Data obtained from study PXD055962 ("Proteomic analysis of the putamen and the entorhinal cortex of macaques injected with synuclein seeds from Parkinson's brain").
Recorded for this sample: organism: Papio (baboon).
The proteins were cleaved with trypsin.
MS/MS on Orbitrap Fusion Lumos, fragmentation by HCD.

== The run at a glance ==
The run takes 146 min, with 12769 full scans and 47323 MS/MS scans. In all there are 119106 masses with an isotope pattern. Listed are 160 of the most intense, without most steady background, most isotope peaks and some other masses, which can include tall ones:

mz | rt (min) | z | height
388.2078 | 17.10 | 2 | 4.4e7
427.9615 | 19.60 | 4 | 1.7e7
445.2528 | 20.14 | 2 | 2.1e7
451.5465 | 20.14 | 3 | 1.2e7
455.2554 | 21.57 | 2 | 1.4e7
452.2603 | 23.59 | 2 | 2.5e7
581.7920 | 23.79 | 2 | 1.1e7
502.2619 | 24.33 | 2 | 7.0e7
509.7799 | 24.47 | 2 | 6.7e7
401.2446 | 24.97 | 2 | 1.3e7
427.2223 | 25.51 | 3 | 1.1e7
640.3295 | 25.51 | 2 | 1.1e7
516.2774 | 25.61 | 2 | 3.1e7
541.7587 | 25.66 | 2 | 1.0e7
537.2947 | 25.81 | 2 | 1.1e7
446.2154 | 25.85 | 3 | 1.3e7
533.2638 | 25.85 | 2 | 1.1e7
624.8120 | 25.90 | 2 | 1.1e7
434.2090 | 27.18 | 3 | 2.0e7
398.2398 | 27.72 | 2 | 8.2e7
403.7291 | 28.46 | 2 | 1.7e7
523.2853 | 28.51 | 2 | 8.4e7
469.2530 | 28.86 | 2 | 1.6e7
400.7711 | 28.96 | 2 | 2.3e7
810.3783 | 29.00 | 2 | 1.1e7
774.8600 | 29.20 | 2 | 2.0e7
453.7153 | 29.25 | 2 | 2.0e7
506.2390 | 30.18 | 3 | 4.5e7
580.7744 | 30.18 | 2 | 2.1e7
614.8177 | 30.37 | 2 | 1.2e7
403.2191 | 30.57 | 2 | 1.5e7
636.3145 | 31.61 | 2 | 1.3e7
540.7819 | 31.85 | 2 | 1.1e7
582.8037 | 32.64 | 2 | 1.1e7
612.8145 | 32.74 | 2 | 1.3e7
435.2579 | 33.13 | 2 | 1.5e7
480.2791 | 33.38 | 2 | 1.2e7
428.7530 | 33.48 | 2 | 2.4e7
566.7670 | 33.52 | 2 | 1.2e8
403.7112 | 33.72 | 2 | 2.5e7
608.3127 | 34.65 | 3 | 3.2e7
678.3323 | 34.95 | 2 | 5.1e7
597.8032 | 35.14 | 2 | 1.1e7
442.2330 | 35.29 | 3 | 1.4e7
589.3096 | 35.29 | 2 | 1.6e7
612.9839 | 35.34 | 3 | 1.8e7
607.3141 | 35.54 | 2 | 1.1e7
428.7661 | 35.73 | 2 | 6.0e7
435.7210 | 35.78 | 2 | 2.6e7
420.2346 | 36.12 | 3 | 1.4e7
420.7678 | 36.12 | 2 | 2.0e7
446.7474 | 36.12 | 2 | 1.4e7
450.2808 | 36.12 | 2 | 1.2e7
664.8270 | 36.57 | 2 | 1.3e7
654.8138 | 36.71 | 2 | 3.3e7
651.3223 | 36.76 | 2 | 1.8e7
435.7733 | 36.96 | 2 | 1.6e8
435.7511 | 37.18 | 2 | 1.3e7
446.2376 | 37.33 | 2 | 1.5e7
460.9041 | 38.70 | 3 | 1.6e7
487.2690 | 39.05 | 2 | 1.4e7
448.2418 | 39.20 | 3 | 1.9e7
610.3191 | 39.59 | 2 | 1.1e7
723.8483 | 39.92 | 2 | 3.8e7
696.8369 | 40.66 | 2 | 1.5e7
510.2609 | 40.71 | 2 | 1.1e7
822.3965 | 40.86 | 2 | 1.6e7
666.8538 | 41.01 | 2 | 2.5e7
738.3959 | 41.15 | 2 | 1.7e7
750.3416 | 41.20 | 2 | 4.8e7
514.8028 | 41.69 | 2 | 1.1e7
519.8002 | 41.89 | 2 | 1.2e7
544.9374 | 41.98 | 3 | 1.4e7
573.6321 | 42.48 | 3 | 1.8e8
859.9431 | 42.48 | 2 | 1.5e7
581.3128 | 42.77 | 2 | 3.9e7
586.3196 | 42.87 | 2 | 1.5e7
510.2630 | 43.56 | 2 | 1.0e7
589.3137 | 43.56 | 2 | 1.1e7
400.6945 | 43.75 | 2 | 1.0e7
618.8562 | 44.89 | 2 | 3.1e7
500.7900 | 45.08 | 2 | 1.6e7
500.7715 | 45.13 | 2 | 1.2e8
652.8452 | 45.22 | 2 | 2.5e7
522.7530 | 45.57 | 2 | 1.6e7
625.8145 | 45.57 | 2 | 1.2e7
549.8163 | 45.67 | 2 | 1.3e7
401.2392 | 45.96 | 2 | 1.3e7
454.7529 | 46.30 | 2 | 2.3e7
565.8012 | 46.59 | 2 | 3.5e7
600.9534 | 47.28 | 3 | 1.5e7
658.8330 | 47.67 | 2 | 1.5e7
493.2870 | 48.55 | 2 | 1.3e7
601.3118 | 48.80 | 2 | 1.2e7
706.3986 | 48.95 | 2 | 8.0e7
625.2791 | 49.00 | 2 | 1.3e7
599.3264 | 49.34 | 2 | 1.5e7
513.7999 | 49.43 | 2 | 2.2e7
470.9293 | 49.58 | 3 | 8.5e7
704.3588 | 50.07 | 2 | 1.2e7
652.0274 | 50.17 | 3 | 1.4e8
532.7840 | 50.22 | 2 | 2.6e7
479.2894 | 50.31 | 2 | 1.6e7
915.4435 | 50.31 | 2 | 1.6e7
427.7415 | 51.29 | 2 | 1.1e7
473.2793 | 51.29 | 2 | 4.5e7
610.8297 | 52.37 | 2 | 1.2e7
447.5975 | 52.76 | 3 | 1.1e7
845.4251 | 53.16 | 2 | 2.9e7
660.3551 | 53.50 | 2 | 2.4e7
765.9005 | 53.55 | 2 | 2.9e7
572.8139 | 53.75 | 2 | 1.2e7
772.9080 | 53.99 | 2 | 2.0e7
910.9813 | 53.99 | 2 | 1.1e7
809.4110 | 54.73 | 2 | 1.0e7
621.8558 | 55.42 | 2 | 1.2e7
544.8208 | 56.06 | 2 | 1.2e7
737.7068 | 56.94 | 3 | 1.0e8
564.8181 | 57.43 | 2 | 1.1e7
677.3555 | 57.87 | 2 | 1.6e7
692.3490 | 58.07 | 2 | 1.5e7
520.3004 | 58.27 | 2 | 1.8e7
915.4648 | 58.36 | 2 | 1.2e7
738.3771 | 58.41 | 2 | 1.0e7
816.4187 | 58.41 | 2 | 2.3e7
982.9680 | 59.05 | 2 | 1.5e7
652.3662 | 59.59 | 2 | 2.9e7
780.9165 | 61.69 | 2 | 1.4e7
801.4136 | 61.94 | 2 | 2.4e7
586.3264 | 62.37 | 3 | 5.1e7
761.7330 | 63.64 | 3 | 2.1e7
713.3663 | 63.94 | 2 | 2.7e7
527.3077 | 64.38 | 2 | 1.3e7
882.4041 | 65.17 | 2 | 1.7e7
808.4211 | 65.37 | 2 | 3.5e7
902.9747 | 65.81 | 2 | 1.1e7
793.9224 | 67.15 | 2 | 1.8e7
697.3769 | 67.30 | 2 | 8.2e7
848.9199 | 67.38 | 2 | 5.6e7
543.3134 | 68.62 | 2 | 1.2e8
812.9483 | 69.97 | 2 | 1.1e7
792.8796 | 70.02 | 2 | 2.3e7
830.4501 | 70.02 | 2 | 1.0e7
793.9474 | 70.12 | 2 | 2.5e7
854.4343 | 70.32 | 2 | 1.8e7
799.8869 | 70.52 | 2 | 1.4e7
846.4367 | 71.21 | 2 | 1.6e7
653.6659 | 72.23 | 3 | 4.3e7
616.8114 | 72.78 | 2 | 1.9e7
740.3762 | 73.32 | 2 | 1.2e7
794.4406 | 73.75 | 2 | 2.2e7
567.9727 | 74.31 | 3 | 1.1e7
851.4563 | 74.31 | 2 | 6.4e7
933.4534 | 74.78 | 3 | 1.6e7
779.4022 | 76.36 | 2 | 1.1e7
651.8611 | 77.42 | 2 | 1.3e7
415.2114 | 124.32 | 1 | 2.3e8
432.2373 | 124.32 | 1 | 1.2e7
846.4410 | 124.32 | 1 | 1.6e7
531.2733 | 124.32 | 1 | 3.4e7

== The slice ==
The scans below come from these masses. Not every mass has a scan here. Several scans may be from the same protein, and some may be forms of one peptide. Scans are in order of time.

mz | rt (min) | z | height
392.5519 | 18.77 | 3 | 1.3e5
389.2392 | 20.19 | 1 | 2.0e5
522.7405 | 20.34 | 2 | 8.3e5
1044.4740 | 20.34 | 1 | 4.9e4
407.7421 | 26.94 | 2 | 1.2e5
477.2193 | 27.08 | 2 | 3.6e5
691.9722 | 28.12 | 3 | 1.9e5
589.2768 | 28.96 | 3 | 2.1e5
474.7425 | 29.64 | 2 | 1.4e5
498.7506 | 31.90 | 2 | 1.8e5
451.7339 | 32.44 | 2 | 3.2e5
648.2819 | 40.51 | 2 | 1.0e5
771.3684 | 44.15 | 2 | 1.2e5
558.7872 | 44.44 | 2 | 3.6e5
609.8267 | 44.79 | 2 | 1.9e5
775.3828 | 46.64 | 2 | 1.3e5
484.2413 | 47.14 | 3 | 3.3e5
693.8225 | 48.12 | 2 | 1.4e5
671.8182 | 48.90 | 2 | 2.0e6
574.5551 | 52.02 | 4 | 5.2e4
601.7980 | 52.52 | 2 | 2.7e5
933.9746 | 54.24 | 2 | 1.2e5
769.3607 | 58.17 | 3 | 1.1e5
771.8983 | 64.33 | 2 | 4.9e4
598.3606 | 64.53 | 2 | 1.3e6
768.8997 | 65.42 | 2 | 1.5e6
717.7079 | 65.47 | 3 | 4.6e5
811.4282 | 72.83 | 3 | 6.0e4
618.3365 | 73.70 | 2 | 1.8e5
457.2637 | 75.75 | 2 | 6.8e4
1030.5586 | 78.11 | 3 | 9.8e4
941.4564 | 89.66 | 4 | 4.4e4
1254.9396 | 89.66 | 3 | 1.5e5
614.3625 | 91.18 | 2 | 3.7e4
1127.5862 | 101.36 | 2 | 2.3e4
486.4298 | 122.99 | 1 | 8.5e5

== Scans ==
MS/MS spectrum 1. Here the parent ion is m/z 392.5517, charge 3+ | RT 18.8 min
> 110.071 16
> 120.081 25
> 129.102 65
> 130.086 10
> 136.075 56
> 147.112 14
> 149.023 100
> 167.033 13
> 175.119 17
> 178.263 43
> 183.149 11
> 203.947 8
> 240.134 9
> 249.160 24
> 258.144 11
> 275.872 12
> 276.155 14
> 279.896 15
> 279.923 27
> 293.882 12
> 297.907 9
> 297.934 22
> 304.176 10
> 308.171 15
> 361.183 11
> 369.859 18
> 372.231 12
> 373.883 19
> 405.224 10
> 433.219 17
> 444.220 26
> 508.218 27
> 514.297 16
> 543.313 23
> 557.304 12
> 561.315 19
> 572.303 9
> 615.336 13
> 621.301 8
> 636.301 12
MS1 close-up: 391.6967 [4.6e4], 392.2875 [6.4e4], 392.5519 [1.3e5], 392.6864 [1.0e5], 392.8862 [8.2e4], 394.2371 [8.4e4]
ID: RFEKPIEEK [0.99]
Protein: SERPINE1 mRNA binding protein 1 (SERBP1, A0A8I5MVB9, Papio anubis)
Annotated peaks: 129.102 is y1-H2O+, 120.081 is F immonium, 561.315 is b4+, 433.219 is b3+, 308.171 is y5++, 147.112 is y1+, 276.155 is y2+, 615.336 is y5+, 258.144 is y2-H2O+, 405.224 is a3+, 304.176 is b2+, 130.086 is y1-NH3+

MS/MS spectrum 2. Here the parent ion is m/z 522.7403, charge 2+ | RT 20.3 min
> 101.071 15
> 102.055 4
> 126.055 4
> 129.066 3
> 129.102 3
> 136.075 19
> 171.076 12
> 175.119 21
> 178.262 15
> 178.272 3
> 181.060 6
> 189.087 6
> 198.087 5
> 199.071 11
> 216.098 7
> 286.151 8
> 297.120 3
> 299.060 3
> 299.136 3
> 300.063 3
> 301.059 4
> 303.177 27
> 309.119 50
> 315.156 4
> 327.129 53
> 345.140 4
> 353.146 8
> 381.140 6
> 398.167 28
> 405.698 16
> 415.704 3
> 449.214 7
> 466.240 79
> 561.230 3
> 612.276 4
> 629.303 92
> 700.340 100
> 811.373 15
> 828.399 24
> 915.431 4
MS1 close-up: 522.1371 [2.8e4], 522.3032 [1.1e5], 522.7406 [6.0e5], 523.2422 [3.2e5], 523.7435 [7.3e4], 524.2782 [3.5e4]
ID: ESQAYYQR [0.99]
Protein: Major prion protein (PRNP, A0A096MLU4, Papio anubis)
Annotated peaks: 700.340 is y5+, 629.303 is y4+, 466.240 is y3+, 327.129 is b3-H2O+, 398.167 is b4-H2O+, 303.177 is y2+, 828.399 is y6+, 175.119 is y1+, 136.075 is Y immonium, 101.071 is Q immonium, 811.373 is y6-NH3+, 199.071 is b2-H2O+, 286.151 is y2-NH3+, 449.214 is y3-NH3+, 216.098 is internal SQ, 189.087 is a2+, 198.087 is internal SQ-H2O, 915.431 is y7+, 102.055 is a1+, 612.276 is y4-NH3+, 345.140 is b3+, 315.156 is y4++, 561.230 is b5-H2O+

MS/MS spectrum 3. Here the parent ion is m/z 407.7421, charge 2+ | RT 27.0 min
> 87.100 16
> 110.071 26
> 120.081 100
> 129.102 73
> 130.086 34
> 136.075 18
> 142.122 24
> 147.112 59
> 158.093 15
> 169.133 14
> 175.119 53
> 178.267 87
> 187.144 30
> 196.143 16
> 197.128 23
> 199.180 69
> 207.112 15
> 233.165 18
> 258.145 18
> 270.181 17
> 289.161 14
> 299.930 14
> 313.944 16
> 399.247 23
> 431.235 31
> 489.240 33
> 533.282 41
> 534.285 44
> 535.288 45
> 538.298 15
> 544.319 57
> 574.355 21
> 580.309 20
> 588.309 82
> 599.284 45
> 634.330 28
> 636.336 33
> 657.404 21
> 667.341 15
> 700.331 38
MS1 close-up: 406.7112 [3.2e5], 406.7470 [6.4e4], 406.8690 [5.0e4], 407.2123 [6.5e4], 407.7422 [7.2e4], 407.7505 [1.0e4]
ID: LLVAENR [0.95]
Protein: CAP-Gly domain containing linker protein 2 (CLIP2, A0A096MZQ8, Papio anubis)
Annotated peaks: 588.309 is y5+, 199.180 is a2+, 175.119 is y1+, 489.240 is y4+, 158.093 is y1-NH3+, 289.161 is y2+

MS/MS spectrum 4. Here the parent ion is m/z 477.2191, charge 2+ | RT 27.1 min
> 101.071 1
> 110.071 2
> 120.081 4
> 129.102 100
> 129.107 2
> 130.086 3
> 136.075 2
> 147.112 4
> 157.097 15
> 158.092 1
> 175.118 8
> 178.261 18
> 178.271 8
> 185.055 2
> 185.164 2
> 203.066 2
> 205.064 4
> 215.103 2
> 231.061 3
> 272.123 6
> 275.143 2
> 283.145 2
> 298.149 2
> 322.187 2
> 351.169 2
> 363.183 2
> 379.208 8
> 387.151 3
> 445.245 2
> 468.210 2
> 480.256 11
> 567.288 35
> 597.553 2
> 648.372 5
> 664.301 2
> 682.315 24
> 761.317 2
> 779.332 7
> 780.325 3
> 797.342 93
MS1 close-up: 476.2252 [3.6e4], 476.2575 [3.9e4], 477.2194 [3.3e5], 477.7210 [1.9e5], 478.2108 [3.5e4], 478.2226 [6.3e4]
ID: GVDDSTGFR [0.99]
Protein: Phosphodiesterase (PDE2A, A0A2I3MVC2, Papio anubis)
Annotated peaks: 129.102 is a2+, 797.342 is y7+, 567.288 is y5+, 682.315 is y6+, 157.097 is b2+, 480.256 is y4+, 175.118 is y1+, 379.208 is y3+, 272.123 is b3+, 120.081 is F immonium, 387.151 is b4+, 231.061 is internal DD, 468.210 is prec-H2O++, 203.066 is internal DS, 185.055 is internal DS-H2O, 761.317 is b8-H2O+, 275.143 is y5-H2O++, 215.103 is internal VD, 664.301 is y6-H2O+, 322.187 is y2+, 158.092 is y1-NH3+

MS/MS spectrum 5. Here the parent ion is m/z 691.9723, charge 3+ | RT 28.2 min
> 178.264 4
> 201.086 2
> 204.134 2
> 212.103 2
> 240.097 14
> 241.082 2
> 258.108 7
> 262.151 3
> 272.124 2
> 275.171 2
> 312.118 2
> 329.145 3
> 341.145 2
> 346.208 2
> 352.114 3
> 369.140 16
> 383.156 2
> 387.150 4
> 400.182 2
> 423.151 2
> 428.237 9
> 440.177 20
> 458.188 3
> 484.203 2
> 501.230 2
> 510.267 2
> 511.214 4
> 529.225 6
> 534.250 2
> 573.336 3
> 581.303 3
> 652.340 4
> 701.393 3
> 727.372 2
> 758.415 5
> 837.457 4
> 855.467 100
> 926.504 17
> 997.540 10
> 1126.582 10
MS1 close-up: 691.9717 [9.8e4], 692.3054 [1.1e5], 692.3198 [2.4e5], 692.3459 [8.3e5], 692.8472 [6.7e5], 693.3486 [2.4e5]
ID: EDAGIYHC(cam)VATNAHGTDSR [0.60] or something else [0.40]
Protein: Intercellular adhesion molecule 5 (ICAM5, A0A0A0MUU6, Papio anubis), if the peptide is right
Annotated peaks: 262.151 is y2+

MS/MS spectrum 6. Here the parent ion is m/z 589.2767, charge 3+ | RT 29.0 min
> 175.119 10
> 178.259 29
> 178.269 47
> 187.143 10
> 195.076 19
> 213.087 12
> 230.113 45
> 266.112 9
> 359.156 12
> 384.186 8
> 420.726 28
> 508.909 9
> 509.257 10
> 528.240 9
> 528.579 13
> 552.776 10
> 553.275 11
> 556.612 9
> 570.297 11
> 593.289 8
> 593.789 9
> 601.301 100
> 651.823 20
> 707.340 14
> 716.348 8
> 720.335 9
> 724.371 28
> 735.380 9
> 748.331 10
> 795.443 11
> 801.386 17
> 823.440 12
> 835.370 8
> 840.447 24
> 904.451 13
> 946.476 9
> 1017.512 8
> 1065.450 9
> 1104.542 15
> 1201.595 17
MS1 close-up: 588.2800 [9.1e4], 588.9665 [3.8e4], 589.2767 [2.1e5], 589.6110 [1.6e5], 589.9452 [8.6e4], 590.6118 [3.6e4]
ID: QYLC(cam)PSQQSAEDLAR [0.90]
Protein: Glycine receptor subunit beta (GLRB, A0A096MPS0, Papio anubis)
Annotated peaks: 601.301 is y11++, 1201.595 is y11+, 1104.542 is y10+, 553.275 is y10++ 13C, 552.776 is y10++, 175.119 is y1+, 509.257 is y9++, 1017.512 is y9+

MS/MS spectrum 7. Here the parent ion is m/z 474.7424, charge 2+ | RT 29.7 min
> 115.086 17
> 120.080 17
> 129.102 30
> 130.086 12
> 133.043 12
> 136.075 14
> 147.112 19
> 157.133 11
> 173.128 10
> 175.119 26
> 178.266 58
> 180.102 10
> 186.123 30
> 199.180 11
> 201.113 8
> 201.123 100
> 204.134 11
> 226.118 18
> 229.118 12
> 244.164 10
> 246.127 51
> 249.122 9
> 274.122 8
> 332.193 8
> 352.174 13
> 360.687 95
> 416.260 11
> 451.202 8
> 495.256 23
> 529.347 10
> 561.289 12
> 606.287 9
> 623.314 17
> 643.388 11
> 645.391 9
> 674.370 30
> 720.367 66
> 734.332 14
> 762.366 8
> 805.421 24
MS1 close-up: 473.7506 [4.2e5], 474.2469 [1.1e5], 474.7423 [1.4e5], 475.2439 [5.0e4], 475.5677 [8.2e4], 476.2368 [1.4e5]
ID: DLPQYGQK [0.98]
Protein: Protein SCAI (SCAI, A0A096NJY8, Papio anubis)
Annotated peaks: 201.123 is a2+, 360.687 is y6++, 720.367 is y6+, 129.102 is y1-H2O+, 495.256 is y4+, 147.112 is y1+, 226.118 is internal PQ, 623.314 is y5+, 136.075 is Y immonium, 352.174 is y6-NH3++, 130.086 is y1-NH3+, 229.118 is b2+, 606.287 is y5-NH3+, 332.193 is y3+

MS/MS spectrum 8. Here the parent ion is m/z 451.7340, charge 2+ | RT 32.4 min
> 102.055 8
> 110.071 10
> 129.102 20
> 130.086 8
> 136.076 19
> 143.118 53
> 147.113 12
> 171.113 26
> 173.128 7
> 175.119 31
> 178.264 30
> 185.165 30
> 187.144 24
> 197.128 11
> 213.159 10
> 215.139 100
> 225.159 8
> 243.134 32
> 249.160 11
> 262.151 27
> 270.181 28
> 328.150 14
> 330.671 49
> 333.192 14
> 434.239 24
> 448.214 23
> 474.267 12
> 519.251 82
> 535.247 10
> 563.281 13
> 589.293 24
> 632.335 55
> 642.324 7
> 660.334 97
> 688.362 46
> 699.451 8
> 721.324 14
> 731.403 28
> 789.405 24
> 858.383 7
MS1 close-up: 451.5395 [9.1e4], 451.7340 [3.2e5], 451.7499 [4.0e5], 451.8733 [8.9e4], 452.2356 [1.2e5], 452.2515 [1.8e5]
ID: LEPETWK [0.99]
Protein: Phosphatidylinositol transfer protein alpha isoform (PITPNA, A0A096P2A0, Papio anubis)
Annotated peaks: 215.139 is a2+, 660.334 is y5+, 330.671 is y5++, 243.134 is b2+, 434.239 is y3+, 129.102 is y1-H2O+, 328.150 is internal PET, 333.192 is y2+, 563.281 is y4+, 147.113 is y1+, 130.086 is y1-NH3+, 102.055 is E immonium, 642.324 is y5-H2O+
Looks chimeric with: GIVIATGDR/2 at m/z 451.26, with 171.113 is b2+, 175.119 is y1+, 270.181 is b3+, 448.214 is y4+, 519.251 is y5+, 632.335 is y6+, 731.403 is y7+

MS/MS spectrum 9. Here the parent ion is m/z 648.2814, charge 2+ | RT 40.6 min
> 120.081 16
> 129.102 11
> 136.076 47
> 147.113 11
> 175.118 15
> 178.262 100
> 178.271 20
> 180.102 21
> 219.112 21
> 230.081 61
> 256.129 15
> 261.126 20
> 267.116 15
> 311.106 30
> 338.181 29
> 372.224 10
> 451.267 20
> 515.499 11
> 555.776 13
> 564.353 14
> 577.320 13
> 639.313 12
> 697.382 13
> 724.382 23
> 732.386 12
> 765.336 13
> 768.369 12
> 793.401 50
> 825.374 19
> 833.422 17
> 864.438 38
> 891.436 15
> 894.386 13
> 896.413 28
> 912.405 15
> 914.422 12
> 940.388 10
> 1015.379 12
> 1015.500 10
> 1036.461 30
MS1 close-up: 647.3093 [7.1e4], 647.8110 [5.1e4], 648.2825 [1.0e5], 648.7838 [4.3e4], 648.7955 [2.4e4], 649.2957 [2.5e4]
ID: unidentified

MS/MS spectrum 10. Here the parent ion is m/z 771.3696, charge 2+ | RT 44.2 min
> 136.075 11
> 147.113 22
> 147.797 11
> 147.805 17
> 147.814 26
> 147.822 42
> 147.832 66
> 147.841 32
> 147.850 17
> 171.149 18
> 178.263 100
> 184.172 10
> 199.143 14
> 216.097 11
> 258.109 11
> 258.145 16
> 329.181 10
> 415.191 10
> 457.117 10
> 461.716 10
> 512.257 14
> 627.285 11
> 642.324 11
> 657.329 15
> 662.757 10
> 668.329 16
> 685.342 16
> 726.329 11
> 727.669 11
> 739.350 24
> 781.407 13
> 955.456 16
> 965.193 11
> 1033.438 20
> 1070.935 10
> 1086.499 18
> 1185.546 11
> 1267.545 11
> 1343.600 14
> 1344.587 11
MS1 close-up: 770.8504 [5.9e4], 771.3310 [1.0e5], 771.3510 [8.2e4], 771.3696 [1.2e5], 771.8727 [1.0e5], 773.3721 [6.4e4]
ID: VVEQMC(pam)ITQYEK [0.90]
Protein: Major prion protein (PRNP, A0A096MLU4, Papio anubis)
Annotated peaks: 147.113 is y1+, 171.149 is a2+, 1086.499 is y8+, 258.145 is y2-H2O+, 955.456 is y7+, 668.329 is y5+, 199.143 is b2+, 1343.600 is y10+, 781.407 is y6+, 136.075 is Y immonium

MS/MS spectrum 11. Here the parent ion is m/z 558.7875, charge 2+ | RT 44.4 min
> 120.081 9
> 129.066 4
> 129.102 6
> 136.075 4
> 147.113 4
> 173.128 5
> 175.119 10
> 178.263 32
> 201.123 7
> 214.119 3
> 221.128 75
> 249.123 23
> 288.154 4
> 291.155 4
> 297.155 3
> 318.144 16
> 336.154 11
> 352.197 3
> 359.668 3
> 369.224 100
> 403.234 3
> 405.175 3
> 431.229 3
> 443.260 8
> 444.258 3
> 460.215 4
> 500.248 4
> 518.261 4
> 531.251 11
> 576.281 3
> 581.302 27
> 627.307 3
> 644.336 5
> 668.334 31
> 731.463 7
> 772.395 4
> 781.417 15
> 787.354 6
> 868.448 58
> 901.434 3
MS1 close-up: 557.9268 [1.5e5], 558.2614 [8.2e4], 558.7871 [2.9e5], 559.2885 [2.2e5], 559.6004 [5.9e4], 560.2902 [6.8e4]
ID: TFSLSPDPPR [0.99]
Protein: Intercellular adhesion molecule 5 (ICAM5, A0A0A0MUU6, Papio anubis)
Annotated peaks: 369.224 is y3+, 221.128 is a2+, 868.448 is y8+, 668.334 is y6+, 581.302 is y5+, 249.123 is b2+, 318.144 is b3-H2O+, 781.417 is y7+, 336.154 is b3+, 175.119 is y1+, 120.081 is F immonium, 201.123 is internal SL, 173.128 is internal SL-CO, 291.155 is y5++, 288.154 is internal SLS, 518.261 is b5-H2O+, 431.229 is b4-H2O+, 352.197 is y3-NH3+

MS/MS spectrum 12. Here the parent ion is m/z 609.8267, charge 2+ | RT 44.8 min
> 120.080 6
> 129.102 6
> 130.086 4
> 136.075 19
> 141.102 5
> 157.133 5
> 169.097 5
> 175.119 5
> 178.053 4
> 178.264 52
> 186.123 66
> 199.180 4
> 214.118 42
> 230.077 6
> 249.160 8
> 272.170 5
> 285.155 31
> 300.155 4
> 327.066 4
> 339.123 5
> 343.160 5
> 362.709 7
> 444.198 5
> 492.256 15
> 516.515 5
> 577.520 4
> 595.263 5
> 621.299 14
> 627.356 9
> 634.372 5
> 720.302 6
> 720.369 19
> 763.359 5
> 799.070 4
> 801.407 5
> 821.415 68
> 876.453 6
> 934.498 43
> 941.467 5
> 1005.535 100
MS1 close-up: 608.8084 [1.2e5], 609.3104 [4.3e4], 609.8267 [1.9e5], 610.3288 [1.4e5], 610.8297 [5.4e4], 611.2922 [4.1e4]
ID: NVAITVEYGPR [0.99]
Protein: Intercellular adhesion molecule 5 (ICAM5, A0A0A0MUU6, Papio anubis)
Annotated peaks: 1005.535 is y9+, 821.415 is y7+, 186.123 is a2+, 934.498 is y8+, 214.118 is b2+, 285.155 is b3+, 720.369 is y6+, 136.075 is Y immonium, 492.256 is y4+, 621.299 is y5+, 175.119 is y1+, 272.170 is y2+

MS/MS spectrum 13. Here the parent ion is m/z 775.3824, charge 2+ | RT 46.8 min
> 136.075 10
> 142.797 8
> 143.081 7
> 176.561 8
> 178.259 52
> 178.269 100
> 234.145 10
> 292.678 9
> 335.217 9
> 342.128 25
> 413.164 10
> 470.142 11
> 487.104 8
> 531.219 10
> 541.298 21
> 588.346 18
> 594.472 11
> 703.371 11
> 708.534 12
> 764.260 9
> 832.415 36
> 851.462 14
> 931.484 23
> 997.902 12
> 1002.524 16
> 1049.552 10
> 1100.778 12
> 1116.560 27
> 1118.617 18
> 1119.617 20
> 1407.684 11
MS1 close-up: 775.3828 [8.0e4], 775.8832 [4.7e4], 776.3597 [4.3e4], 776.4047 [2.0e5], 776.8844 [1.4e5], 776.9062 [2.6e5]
ID: AASGFNAVEDAQTLR [0.99]
Protein: Annexin (ANXA4, A0A096NDM9, Papio anubis)
Annotated peaks: 832.415 is y7+, 1116.560 is y10+, 931.484 is y8+, 588.346 is y5+, 1002.524 is y9+, 1407.684 is y13+, 703.371 is y6+, 531.219 is b6-NH3+, 143.081 is b2+

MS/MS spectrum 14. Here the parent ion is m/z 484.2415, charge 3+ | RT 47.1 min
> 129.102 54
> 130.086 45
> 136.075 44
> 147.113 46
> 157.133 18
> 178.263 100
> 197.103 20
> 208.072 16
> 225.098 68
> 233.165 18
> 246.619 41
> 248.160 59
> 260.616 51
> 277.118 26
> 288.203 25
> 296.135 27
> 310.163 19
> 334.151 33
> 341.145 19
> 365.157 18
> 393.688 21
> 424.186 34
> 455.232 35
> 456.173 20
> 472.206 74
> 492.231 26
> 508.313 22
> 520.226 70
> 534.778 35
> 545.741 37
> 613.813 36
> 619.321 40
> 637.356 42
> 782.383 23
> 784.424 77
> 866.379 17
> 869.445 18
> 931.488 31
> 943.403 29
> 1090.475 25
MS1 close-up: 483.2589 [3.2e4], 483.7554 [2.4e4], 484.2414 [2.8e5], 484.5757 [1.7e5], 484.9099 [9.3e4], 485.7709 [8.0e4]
ID: SHSAHFFEFLTK [0.99]
Protein: D-dopachrome decarboxylase (A0A2I3MQY4, Papio anubis)
Annotated peaks: 784.424 is y6+, 472.206 is b8++, 520.226 is b5+, 225.098 is b2+, 248.160 is y2+, 129.102 is y1-H2O+, 260.616 is b5++, 147.113 is y1+, 130.086 is y1-NH3+, 637.356 is y5+, 545.741 is b9++, 613.813 is y10++, 534.778 is y8++, 455.232 is y11+++, 424.186 is internal FFE, 334.151 is b6++, 931.488 is y7+, 943.403 is b8+, 296.135 is internal HSA, 492.231 is a5+, 277.118 is internal FE, 1090.475 is b9+, 508.313 is y4+, 197.103 is a2+, 365.157 is b4-H2O+

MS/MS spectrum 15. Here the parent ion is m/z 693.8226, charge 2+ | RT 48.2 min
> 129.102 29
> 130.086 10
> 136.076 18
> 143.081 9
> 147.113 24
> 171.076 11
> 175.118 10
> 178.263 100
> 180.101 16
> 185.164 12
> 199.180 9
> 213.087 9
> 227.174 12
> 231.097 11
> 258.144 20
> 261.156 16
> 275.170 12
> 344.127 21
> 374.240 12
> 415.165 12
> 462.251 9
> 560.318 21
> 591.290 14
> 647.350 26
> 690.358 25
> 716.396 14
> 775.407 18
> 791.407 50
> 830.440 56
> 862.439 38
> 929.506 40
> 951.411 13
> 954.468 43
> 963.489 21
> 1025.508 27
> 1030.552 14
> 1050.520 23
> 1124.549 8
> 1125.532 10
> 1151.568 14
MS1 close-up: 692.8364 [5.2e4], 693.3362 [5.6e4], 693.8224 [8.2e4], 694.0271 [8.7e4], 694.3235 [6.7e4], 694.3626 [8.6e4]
ID: ETMAYTVEC(pam)LR [0.75] or something else [0.25]
Protein: Cytochrome b-c1 complex subunit 2, mitochondrial (UQCRC2, A0A096NHA5, Papio anubis), if the peptide is right
Annotated peaks: 791.407 is y6+, 954.468 is y7+, 1025.508 is y8+, 690.358 is y5+, 344.127 is b3-H2O+, 136.076 is Y immonium, 591.290 is y4+, 415.165 is b4-H2O+, 231.097 is b2+, 175.118 is y1+, 213.087 is b2-H2O+, 462.251 is y3+

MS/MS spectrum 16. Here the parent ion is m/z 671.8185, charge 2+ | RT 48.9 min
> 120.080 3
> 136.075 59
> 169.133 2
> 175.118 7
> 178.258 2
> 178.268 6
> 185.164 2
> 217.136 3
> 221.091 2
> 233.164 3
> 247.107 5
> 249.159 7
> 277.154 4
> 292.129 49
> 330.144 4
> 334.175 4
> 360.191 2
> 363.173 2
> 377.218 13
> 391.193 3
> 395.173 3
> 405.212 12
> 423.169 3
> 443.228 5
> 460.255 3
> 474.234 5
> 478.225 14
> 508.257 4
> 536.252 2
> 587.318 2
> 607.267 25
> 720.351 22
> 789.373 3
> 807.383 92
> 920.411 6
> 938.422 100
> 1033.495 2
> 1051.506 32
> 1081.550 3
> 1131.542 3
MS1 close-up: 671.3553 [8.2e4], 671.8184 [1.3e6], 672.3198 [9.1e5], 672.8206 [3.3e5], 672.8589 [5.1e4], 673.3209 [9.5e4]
ID: AGYLMSLESSER [0.99]
Protein: Cytochrome b-c1 complex subunit 2, mitochondrial (UQCRC2, A0A096NHA5, Papio anubis)
Annotated peaks: 938.422 is y8+, 807.383 is y7+, 136.075 is Y immonium, 292.129 is b3+, 1051.506 is y9+, 607.267 is y5+, 720.351 is y6+, 478.225 is y4+, 377.218 is a4+, 405.212 is b4+, 175.118 is y1+, 249.159 is internal YL-CO, 920.411 is y8-H2O+, 508.257 is a5+, 277.154 is internal YL, 334.175 is internal GYL, 789.373 is y7-H2O+, 391.193 is y3+, 221.091 is internal GY, 536.252 is b5+, 1033.495 is y9-H2O+

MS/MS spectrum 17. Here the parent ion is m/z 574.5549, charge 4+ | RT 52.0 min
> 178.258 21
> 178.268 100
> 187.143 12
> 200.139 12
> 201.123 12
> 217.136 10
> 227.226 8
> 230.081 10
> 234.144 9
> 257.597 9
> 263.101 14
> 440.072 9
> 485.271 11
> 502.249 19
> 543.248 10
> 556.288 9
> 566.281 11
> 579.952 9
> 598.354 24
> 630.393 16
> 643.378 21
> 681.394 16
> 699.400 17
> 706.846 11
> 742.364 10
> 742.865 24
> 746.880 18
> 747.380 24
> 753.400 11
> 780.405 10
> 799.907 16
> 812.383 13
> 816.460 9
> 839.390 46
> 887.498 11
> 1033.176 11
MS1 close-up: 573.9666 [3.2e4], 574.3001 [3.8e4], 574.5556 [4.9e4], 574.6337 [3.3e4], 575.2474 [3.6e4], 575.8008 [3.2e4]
ID: KVADALTLAVGHVDDM(ox)PQALSK [0.90]
Protein: Hemoglobin subunit alpha (HBA, P63111, Papio anubis) (or a close relative)
Annotated peaks: 598.354 is b6+, 643.378 is y6+, 699.400 is b7+, 681.394 is b7-H2O+, 201.123 is y4-NH3++, 753.400 is b15++, 485.271 is b5+, 706.846 is y13++, 742.364 is y14++, 234.144 is y2+

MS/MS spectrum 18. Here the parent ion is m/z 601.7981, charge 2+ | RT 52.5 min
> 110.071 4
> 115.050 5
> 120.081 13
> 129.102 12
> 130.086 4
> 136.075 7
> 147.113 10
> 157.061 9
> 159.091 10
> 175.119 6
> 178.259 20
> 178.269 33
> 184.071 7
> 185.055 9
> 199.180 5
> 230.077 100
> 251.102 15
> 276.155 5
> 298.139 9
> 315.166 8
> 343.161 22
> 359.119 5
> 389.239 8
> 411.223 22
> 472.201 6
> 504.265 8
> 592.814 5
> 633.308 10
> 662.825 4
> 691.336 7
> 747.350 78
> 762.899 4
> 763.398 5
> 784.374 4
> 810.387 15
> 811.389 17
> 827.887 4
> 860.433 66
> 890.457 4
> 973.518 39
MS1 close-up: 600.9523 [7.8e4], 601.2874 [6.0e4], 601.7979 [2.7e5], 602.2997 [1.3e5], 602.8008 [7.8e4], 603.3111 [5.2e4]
ID: NN(deam)LLNEDLEK [0.60] or N(deam)NLLNEDLEK [0.35]
Too few site-determining ions to place the modification firmly.
Protein: Protein kinase C and casein kinase substrate in neurons protein 1 (PACSIN1, A0A096NHL6, Papio anubis)
Annotated peaks for the first candidate: 230.077 is b2+, 747.350 is y6+, 860.433 is y7+, 973.518 is y8+, 343.161 is b3+, 129.102 is y1-H2O+, 147.113 is y1+, 633.308 is y5+, 389.239 is y3+, 504.265 is y4+, 315.166 is a3+, 472.201 is internal LNED, 359.119 is internal NED, 276.155 is y2+, 130.086 is y1-NH3+

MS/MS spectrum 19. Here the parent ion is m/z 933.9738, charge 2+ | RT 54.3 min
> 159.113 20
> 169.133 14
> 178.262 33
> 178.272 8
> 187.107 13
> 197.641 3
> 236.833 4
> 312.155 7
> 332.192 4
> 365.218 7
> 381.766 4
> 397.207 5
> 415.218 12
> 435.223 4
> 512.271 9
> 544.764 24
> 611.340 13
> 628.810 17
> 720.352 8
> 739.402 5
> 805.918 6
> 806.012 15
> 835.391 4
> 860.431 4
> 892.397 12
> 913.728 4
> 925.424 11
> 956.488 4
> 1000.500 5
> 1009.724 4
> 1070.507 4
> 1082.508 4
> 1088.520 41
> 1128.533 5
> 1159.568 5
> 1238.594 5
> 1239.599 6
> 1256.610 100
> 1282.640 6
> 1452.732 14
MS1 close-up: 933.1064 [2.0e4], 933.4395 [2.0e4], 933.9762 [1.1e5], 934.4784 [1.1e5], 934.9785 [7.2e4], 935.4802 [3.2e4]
ID: SVIDPVPAPVGDSSVDGGAK [0.99]
Protein: non-specific serine/threonine protein kinase (PAK2, A0A096MQ55, Papio anubis)
Annotated peaks: 1256.610 is y14+, 1088.520 is y12+, 544.764 is y12++, 159.113 is a2+, 628.810 is y14++, 1452.732 is y16+, 187.107 is b2+, 611.340 is b6+, 892.397 is y10+, 415.218 is b4+, 512.271 is b5+, 720.352 is y8+, 312.155 is internal DPV, 365.218 is internal PVPA, 1239.599 is y14-H2O+ 13C, 1238.594 is y14-H2O+, 397.207 is b4-H2O+, 1159.568 is y13+, 1070.507 is y12-H2O+, 332.192 is y4+

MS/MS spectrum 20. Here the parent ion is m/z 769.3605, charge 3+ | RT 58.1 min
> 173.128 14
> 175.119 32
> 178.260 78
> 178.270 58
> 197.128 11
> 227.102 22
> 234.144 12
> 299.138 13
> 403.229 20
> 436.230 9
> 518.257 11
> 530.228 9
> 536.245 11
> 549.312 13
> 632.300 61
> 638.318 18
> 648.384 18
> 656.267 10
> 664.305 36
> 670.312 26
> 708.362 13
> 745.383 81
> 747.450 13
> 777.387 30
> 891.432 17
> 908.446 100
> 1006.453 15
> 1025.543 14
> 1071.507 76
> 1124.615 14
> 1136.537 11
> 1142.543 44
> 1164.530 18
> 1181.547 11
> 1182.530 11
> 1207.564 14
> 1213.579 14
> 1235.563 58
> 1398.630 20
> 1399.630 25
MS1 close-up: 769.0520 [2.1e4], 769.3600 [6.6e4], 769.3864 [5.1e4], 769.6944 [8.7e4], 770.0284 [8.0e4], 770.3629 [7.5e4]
ID: SREYQLNDSAAYYLNDLDR [0.99]
Protein: Guanine nucleotide-binding protein G(i) subunit alpha-1 (GNAI1, A0A096MZM0, Papio anubis)
Annotated peaks: 908.446 is y7+, 745.383 is y6+, 1071.507 is y8+, 632.300 is y5+, 1235.563 is b11+, 1142.543 is y9+, 664.305 is b5+, 175.119 is y1+, 777.387 is b6+, 1399.630 is b12+ 13C, 1398.630 is b12+, 403.229 is y3+, 1164.530 is b10+, 891.432 is b7+, 1006.453 is b8+, 1213.579 is y10+, 1207.564 is a11+, 536.245 is b4+, 1136.537 is a10+, 518.257 is y4+
Looks chimeric with: GAHGIIVVYDVTDQESFNNVK/3 at m/z 769.05, with 436.230 is b5+, 549.312 is b6+, 648.384 is b7+, 708.362 is y6+, 747.450 is b8+, 1025.543 is b10+, 1124.615 is b11+, 1181.547 is y10+

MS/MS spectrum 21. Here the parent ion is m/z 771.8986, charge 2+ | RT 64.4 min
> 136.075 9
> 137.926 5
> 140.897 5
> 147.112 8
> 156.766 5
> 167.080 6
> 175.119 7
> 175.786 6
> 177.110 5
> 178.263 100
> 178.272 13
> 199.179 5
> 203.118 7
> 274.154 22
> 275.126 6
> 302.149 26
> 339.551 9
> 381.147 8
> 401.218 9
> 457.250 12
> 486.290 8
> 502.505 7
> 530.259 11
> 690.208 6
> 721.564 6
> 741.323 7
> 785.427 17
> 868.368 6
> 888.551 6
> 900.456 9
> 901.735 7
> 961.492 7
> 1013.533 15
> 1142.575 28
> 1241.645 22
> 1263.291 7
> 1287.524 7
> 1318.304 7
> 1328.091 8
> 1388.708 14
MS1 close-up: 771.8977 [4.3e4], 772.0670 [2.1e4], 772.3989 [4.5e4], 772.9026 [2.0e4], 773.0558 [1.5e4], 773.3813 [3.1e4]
ID: (cam)-PFVELDTNLPANR [0.80] or something else [0.20]
Protein: D-dopachrome decarboxylase (A0A2I3MQY4, Papio anubis), if the peptide is right
Annotated peaks: 1142.575 is y10+, 302.149 is b2+, 1241.645 is y11+, 274.154 is a2+, 785.427 is y7+, 1013.533 is y9+, 1388.708 is y12+, 457.250 is y4+, 530.259 is b4+, 900.456 is y8+, 401.218 is b3+, 175.119 is y1+

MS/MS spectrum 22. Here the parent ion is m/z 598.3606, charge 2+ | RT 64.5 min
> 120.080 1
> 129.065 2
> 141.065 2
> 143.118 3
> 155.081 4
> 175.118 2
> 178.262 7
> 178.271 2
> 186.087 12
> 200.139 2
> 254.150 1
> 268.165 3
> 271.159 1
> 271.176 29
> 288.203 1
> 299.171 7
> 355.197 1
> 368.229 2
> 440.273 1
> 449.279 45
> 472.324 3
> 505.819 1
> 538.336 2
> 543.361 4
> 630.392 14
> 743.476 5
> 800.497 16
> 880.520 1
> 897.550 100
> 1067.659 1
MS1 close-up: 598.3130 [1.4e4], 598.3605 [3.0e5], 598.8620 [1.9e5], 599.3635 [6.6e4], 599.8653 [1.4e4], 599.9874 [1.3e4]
ID: AGGLPGLSAALLR [0.99]
Protein: Succinate-semialdehyde dehydrogenase (ALDH5A1, A0A096NLC1, Papio anubis)
Annotated peaks: 897.550 is y9+, 449.279 is y9++, 271.176 is y2-NH3+, 800.497 is y8+, 630.392 is y6+, 186.087 is b3+, 299.171 is b4+, 743.476 is y7+, 155.081 is internal PG, 543.361 is y5+, 268.165 is internal GLP, 472.324 is y4+, 175.118 is y1+, 129.065 is b2+, 288.203 is y2+, 505.819 is y10++, 355.197 is internal PGLS, 1067.659 is y11+, 880.520 is y9-NH3+, 440.273 is y9-H2O++

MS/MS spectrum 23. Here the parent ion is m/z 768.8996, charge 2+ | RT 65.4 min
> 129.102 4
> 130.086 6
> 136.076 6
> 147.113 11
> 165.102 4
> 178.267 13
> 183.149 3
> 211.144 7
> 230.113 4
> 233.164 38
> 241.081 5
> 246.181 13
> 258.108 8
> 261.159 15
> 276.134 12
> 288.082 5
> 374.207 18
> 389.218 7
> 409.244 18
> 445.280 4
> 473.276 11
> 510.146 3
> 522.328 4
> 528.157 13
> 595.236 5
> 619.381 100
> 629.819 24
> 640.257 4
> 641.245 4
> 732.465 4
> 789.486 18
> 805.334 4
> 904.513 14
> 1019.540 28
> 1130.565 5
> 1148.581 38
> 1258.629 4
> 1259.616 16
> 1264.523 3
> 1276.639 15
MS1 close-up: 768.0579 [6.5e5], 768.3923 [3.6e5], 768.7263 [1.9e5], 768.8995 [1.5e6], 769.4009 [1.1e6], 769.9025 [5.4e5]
ID: LFQEDDGIPLYVK [0.99]
Protein: Cytochrome c oxidase subunit 7A2, mitochondrial (A0A8I5R2I8, Papio anubis)
Annotated peaks: 619.381 is y5+, 233.164 is a2+, 1148.581 is y10+, 1019.540 is y9+, 629.819 is y11-H2O++, 789.486 is y7+, 409.244 is y3+, 374.207 is internal PLY, 1259.616 is y11-NH3+, 1276.639 is y11+, 261.159 is b2+, 904.513 is y8+, 246.181 is y2+, 276.134 is internal FQ, 147.113 is y1+, 473.276 is internal PLYV, 258.108 is internal QE, 211.144 is internal IP, 389.218 is b3+, 136.076 is Y immonium, 130.086 is y1-NH3+, 1130.565 is y10-H2O+, 288.082 is internal DDG, 1258.629 is y11-H2O+, 522.328 is y4+, 230.113 is internal QE-CO, 732.465 is y6+, 129.102 is y1-H2O+, 805.334 is b7+, 183.149 is internal IP-CO

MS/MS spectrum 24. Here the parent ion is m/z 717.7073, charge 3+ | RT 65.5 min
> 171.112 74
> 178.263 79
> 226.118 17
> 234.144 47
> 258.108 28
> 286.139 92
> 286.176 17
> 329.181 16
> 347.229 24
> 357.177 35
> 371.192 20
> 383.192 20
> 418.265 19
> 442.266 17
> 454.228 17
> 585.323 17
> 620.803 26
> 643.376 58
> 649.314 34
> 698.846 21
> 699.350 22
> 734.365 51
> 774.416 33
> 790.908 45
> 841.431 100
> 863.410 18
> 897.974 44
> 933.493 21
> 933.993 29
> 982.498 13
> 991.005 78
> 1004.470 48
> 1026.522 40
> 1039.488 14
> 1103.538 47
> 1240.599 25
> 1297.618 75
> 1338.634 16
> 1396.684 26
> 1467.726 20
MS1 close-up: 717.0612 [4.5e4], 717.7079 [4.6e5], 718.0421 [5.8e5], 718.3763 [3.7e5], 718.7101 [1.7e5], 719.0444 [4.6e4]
ID: VADALTLAVGHVDDMPQALSK [0.99]
Protein: Hemoglobin subunit alpha (HBA, P63111, Papio anubis) (or a close relative)
Annotated peaks: 841.431 is y16++, 286.139 is b3+, 991.005 is y19++, 1297.618 is y12+, 171.112 is b2+, 643.376 is y6+, 734.365 is y14++, 1004.470 is y9+, 234.144 is y2+, 1103.538 is y10+, 790.908 is y15++, 897.974 is y17++, 1026.522 is y20++, 357.177 is b4+, 649.314 is y12++, 774.416 is y7+, 933.993 is y18++ 13C, 258.108 is internal ADA, 1396.684 is y13+, 620.803 is y11++, 1240.599 is y11+, 347.229 is y3+, 699.350 is y13++ 13C, 698.846 is y13++, 933.493 is y18++, 371.192 is internal ADAL, 1467.726 is y14+, 418.265 is y4+, 226.118 is internal PQ, 286.176 is internal ALT, 329.181 is a4+, 982.498 is y19-NH3++

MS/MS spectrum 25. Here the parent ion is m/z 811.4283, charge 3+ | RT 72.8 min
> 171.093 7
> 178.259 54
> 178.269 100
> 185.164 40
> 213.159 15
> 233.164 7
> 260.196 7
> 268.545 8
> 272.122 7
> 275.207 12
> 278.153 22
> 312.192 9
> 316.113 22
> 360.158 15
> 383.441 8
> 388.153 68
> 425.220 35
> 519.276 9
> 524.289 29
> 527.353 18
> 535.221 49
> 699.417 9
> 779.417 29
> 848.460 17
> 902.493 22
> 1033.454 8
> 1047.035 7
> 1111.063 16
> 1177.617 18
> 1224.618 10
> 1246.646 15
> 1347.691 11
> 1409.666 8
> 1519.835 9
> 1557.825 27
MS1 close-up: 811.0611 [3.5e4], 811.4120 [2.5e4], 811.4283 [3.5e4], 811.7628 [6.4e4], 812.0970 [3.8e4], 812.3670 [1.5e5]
ID: VLGEEISFPLTGC(pam)LGQVVEDKK [0.40] or something else [0.60]
Protein: Phosphodiesterase (PDE2A, A0A2I3MVC2, Papio anubis), if the peptide is right
Annotated peaks: 185.164 is a2+, 779.417 is y14++, 1557.825 is y14+, 316.113 is internal GEE, 902.493 is y8+, 213.159 is b2+, 1246.646 is y11+, 275.207 is y2+, 1347.691 is y12+, 312.192 is internal PLT, 519.276 is y4+

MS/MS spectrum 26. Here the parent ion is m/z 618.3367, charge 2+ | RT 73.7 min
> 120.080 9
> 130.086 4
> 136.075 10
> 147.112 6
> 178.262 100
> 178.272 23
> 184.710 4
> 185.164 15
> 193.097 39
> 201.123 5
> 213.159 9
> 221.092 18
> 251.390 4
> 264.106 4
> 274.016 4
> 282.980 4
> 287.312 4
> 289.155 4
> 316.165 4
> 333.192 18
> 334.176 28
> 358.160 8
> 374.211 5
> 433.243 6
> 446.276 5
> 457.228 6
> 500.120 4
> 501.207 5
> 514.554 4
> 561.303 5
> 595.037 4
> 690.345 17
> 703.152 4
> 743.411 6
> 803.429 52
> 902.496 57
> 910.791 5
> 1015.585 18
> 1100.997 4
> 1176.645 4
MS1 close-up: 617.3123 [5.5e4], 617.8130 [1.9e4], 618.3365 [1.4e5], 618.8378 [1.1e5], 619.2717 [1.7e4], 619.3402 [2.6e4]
ID: GYIVIEDLWK [0.99]
Protein: MICOS complex subunit (APOO, A0A8I5NXX5, Papio anubis)
Annotated peaks: 902.496 is y7+, 803.429 is y6+, 193.097 is a2+, 334.176 is b3+, 333.192 is y2+, 1015.585 is y8+, 221.092 is b2+, 690.345 is y5+, 185.164 is internal IV-CO, 136.075 is Y immonium, 213.159 is internal IV, 358.160 is internal IED, 147.112 is y1+, 457.228 is internal VIED, 433.243 is b4+, 446.276 is y3+, 561.303 is y4+, 316.165 is b3-H2O+, 130.086 is y1-NH3+

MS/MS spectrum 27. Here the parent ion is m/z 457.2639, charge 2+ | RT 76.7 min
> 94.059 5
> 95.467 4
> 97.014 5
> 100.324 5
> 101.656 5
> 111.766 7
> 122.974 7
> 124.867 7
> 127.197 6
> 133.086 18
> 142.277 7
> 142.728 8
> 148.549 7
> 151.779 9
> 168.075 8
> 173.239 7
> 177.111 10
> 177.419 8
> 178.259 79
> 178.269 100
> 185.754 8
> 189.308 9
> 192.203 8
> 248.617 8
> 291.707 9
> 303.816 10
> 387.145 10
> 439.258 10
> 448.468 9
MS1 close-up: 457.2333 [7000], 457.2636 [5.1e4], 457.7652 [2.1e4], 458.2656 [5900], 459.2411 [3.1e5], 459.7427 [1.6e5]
ID: VIEPRSGR [0.60] or something else [0.40]
Protein: Coronin (CORO2B, A0A096NMH1, Papio anubis), if the peptide is right
Annotated peaks: 439.258 is b4+

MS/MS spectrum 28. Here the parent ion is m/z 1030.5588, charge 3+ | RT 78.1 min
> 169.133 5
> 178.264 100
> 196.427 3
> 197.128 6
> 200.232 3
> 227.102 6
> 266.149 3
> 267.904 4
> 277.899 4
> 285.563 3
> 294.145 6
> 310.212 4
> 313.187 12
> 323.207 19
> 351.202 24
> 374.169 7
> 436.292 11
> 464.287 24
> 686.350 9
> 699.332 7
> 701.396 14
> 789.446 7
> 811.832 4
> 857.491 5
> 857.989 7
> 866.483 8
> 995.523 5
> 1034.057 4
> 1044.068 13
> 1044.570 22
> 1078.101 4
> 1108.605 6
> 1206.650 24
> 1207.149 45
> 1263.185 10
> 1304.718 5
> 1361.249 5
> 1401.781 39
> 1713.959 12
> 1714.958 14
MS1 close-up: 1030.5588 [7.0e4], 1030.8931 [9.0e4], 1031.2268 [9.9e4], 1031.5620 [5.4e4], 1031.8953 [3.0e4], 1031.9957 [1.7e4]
ID: (ac)-ATPGPVIPEVPFEPSKPPVIEGLSPTVHR [0.90]
Protein: HIG1 hypoxia inducible domain family member 2A (HIGD2A, A0A8I5MWD5, Papio anubis)
Annotated peaks: 1207.149 is y22++ 13C, 1401.781 is y13+, 351.202 is internal PGPV, 1206.650 is y22++, 464.287 is internal PGPVI, 1044.570 is y19++ 13C, 323.207 is internal KPP, 701.396 is y13++, 1714.958 is y16+ 13C, 1044.068 is y19++, 313.187 is internal PSK, 1713.959 is y16+, 1263.185 is y23++, 686.350 is internal PFEPSK, 866.483 is y8+, 699.332 is internal PEVPFE, 374.169 is internal PFE, 857.989 is y16++ 13C, 1108.605 is y10+, 294.145 is b3-H2O+, 1304.718 is y12+, 857.491 is y16++, 995.523 is y9+, 1361.249 is y25++, 310.212 is internal PVI

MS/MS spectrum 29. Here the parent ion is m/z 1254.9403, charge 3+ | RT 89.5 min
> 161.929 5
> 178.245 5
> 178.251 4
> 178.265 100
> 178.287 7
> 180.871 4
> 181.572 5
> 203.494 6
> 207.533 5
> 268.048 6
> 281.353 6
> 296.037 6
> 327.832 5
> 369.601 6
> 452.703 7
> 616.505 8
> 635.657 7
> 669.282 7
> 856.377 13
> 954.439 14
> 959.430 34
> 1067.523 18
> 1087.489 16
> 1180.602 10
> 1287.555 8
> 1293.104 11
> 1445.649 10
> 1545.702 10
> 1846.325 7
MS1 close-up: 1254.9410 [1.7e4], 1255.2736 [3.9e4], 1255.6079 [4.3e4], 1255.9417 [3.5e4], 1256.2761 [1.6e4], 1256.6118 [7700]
ID: AEEPVEEAVIIPGADADAAVGTLVSAAEGAPGEEAEAEK [0.60] or something else [0.40]
Protein: Amphiphysin (AMPH, A0A8I5NPU8, Papio anubis), if the peptide is right
Annotated peaks: 959.430 is y9+, 1067.523 is b10+, 1087.489 is y11+, 954.439 is b9+, 1180.602 is b11+, 1445.649 is y15+, 1287.555 is y13+

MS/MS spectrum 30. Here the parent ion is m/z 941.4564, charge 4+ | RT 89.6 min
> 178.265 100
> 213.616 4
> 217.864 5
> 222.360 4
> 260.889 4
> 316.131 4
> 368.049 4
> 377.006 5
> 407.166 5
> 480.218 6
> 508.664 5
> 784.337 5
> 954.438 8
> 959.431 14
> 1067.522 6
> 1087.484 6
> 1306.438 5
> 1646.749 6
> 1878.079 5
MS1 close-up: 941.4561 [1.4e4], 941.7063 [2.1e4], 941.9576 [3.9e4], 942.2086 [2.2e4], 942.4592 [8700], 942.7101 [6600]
ID: AEEPVEEAVIIPGADADAAVGTLVSAAEGAPGEEAEAEK [0.60] or something else [0.40]
Protein: Amphiphysin (AMPH, A0A8I5NPU8, Papio anubis), if the peptide is right
Annotated peaks: 959.431 is y9+, 954.438 is b9+, 480.218 is y9++, 1087.484 is y11+, 1067.522 is b10+, 784.337 is b7+

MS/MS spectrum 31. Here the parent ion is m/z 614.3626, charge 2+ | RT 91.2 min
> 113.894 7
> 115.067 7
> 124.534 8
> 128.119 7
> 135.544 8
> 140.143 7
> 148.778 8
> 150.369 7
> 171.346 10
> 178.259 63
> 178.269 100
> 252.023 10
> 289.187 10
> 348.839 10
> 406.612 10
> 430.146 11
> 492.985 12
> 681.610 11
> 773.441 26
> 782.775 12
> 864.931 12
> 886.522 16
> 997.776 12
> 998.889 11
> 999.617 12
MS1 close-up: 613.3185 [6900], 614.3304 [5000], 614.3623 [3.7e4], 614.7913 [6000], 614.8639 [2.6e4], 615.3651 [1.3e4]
ID: LDILDVLGEIK [0.90]
Protein: Adenylosuccinate synthetase isozyme 1 (ADSSL1, A0A096NK30, Papio anubis)
Annotated peaks: 773.441 is y7+, 886.522 is y8+, 999.617 is y9+

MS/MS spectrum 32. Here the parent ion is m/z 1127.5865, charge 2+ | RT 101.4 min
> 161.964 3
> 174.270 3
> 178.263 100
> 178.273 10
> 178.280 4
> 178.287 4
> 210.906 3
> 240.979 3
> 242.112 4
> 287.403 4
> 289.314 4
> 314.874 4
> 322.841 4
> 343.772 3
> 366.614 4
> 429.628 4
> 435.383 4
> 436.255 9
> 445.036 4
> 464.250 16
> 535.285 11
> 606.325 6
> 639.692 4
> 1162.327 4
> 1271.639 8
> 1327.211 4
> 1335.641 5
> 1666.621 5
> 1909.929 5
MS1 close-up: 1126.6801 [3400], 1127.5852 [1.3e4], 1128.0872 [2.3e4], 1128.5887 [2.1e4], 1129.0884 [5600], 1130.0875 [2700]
ID: (pyro)-QPVGVAAVITPWNFPSAM(ox)ITR [0.60] or something else [0.40]
Protein: Succinate-semialdehyde dehydrogenase (ALDH5A1, A0A096NLC1, Papio anubis), if the peptide is right
Annotated peaks: 464.250 is b5+, 535.285 is b6+, 436.255 is a5+, 606.325 is b7+, 1335.641 is y11+

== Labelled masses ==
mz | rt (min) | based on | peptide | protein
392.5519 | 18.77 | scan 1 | RFEKPIEEK | SERBP1
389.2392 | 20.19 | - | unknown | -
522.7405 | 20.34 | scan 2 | ESQAYYQR | PRNP
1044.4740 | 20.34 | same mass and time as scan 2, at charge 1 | ESQAYYQR | PRNP
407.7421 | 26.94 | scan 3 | LLVAENR | CLIP2
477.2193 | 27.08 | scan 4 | GVDDSTGFR | PDE2A
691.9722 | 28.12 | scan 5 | EDAGIYHC(cam)VATNAHGTDSR (uncertain) | ICAM5, if the peptide is right
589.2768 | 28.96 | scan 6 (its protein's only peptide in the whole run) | QYLC(cam)PSQQSAEDLAR | GLRB (rests on one peptide)
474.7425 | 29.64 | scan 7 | DLPQYGQK | SCAI
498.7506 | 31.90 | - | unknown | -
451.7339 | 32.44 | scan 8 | LEPETWK | PITPNA
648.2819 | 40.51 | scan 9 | unknown | -
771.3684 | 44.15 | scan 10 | VVEQMC(pam)ITQYEK | PRNP
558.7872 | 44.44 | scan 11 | TFSLSPDPPR | ICAM5
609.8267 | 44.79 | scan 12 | NVAITVEYGPR | ICAM5
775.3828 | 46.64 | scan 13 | AASGFNAVEDAQTLR | ANXA4
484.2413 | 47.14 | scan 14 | SHSAHFFEFLTK | D-dopachrome decarboxylase (A0A2I3MQY4)
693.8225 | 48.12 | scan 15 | ETMAYTVEC(pam)LR (uncertain) | UQCRC2, if the peptide is right
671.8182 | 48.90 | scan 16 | AGYLMSLESSER | UQCRC2
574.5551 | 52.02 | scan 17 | KVADALTLAVGHVDDM(ox)PQALSK | HBA (or a close relative)
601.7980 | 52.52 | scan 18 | NN(deam)LLNEDLEK (site uncertain) | PACSIN1
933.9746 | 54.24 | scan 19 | SVIDPVPAPVGDSSVDGGAK | PAK2
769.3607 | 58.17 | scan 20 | SREYQLNDSAAYYLNDLDR | GNAI1
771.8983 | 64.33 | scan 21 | (cam)-PFVELDTNLPANR (uncertain) | D-dopachrome decarboxylase (A0A2I3MQY4), if the peptide is right
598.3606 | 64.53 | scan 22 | AGGLPGLSAALLR | ALDH5A1
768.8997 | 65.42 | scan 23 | LFQEDDGIPLYVK | Cytochrome c oxidase subunit 7A2, mitochondrial (A0A8I5R2I8)
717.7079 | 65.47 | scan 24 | VADALTLAVGHVDDMPQALSK | HBA (or a close relative)
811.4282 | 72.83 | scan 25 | VLGEEISFPLTGC(pam)LGQVVEDKK (only a guess) | PDE2A, if the peptide is right
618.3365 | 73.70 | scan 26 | GYIVIEDLWK | APOO
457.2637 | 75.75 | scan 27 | VIEPRSGR (uncertain) | CORO2B, if the peptide is right
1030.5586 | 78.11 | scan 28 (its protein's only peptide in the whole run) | (ac)-ATPGPVIPEVPFEPSKPPVIEGLSPTVHR | HIGD2A (rests on one peptide)
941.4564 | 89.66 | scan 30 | AEEPVEEAVIIPGADADAAVGTLVSAAEGAPGEEAEAEK (uncertain) | AMPH, if the peptide is right
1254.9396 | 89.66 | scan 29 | AEEPVEEAVIIPGADADAAVGTLVSAAEGAPGEEAEAEK (uncertain) | AMPH, if the peptide is right
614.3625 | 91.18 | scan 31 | LDILDVLGEIK | ADSSL1
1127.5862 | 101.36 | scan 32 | (pyro)-QPVGVAAVITPWNFPSAM(ox)ITR (uncertain) | ALDH5A1, if the peptide is right
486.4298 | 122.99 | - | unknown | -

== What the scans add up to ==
- Scans 2 and 10: 2 peptides of Major prion protein (PRNP, A0A096MLU4, Papio anubis). These scans cover residues 185-204 of its 229 residues.
- Scans 11 and 12: 2 peptides of Intercellular adhesion molecule 5 (ICAM5, A0A0A0MUU6, Papio anubis). These scans cover residues 223-232 and 564-574 of its 924 residues. Scan 5 may belong here too.
- Scans 17 and 24: 2 peptides of Hemoglobin subunit alpha (HBA, P63111, Papio anubis). These scans cover residues 62-83 of its 142 residues.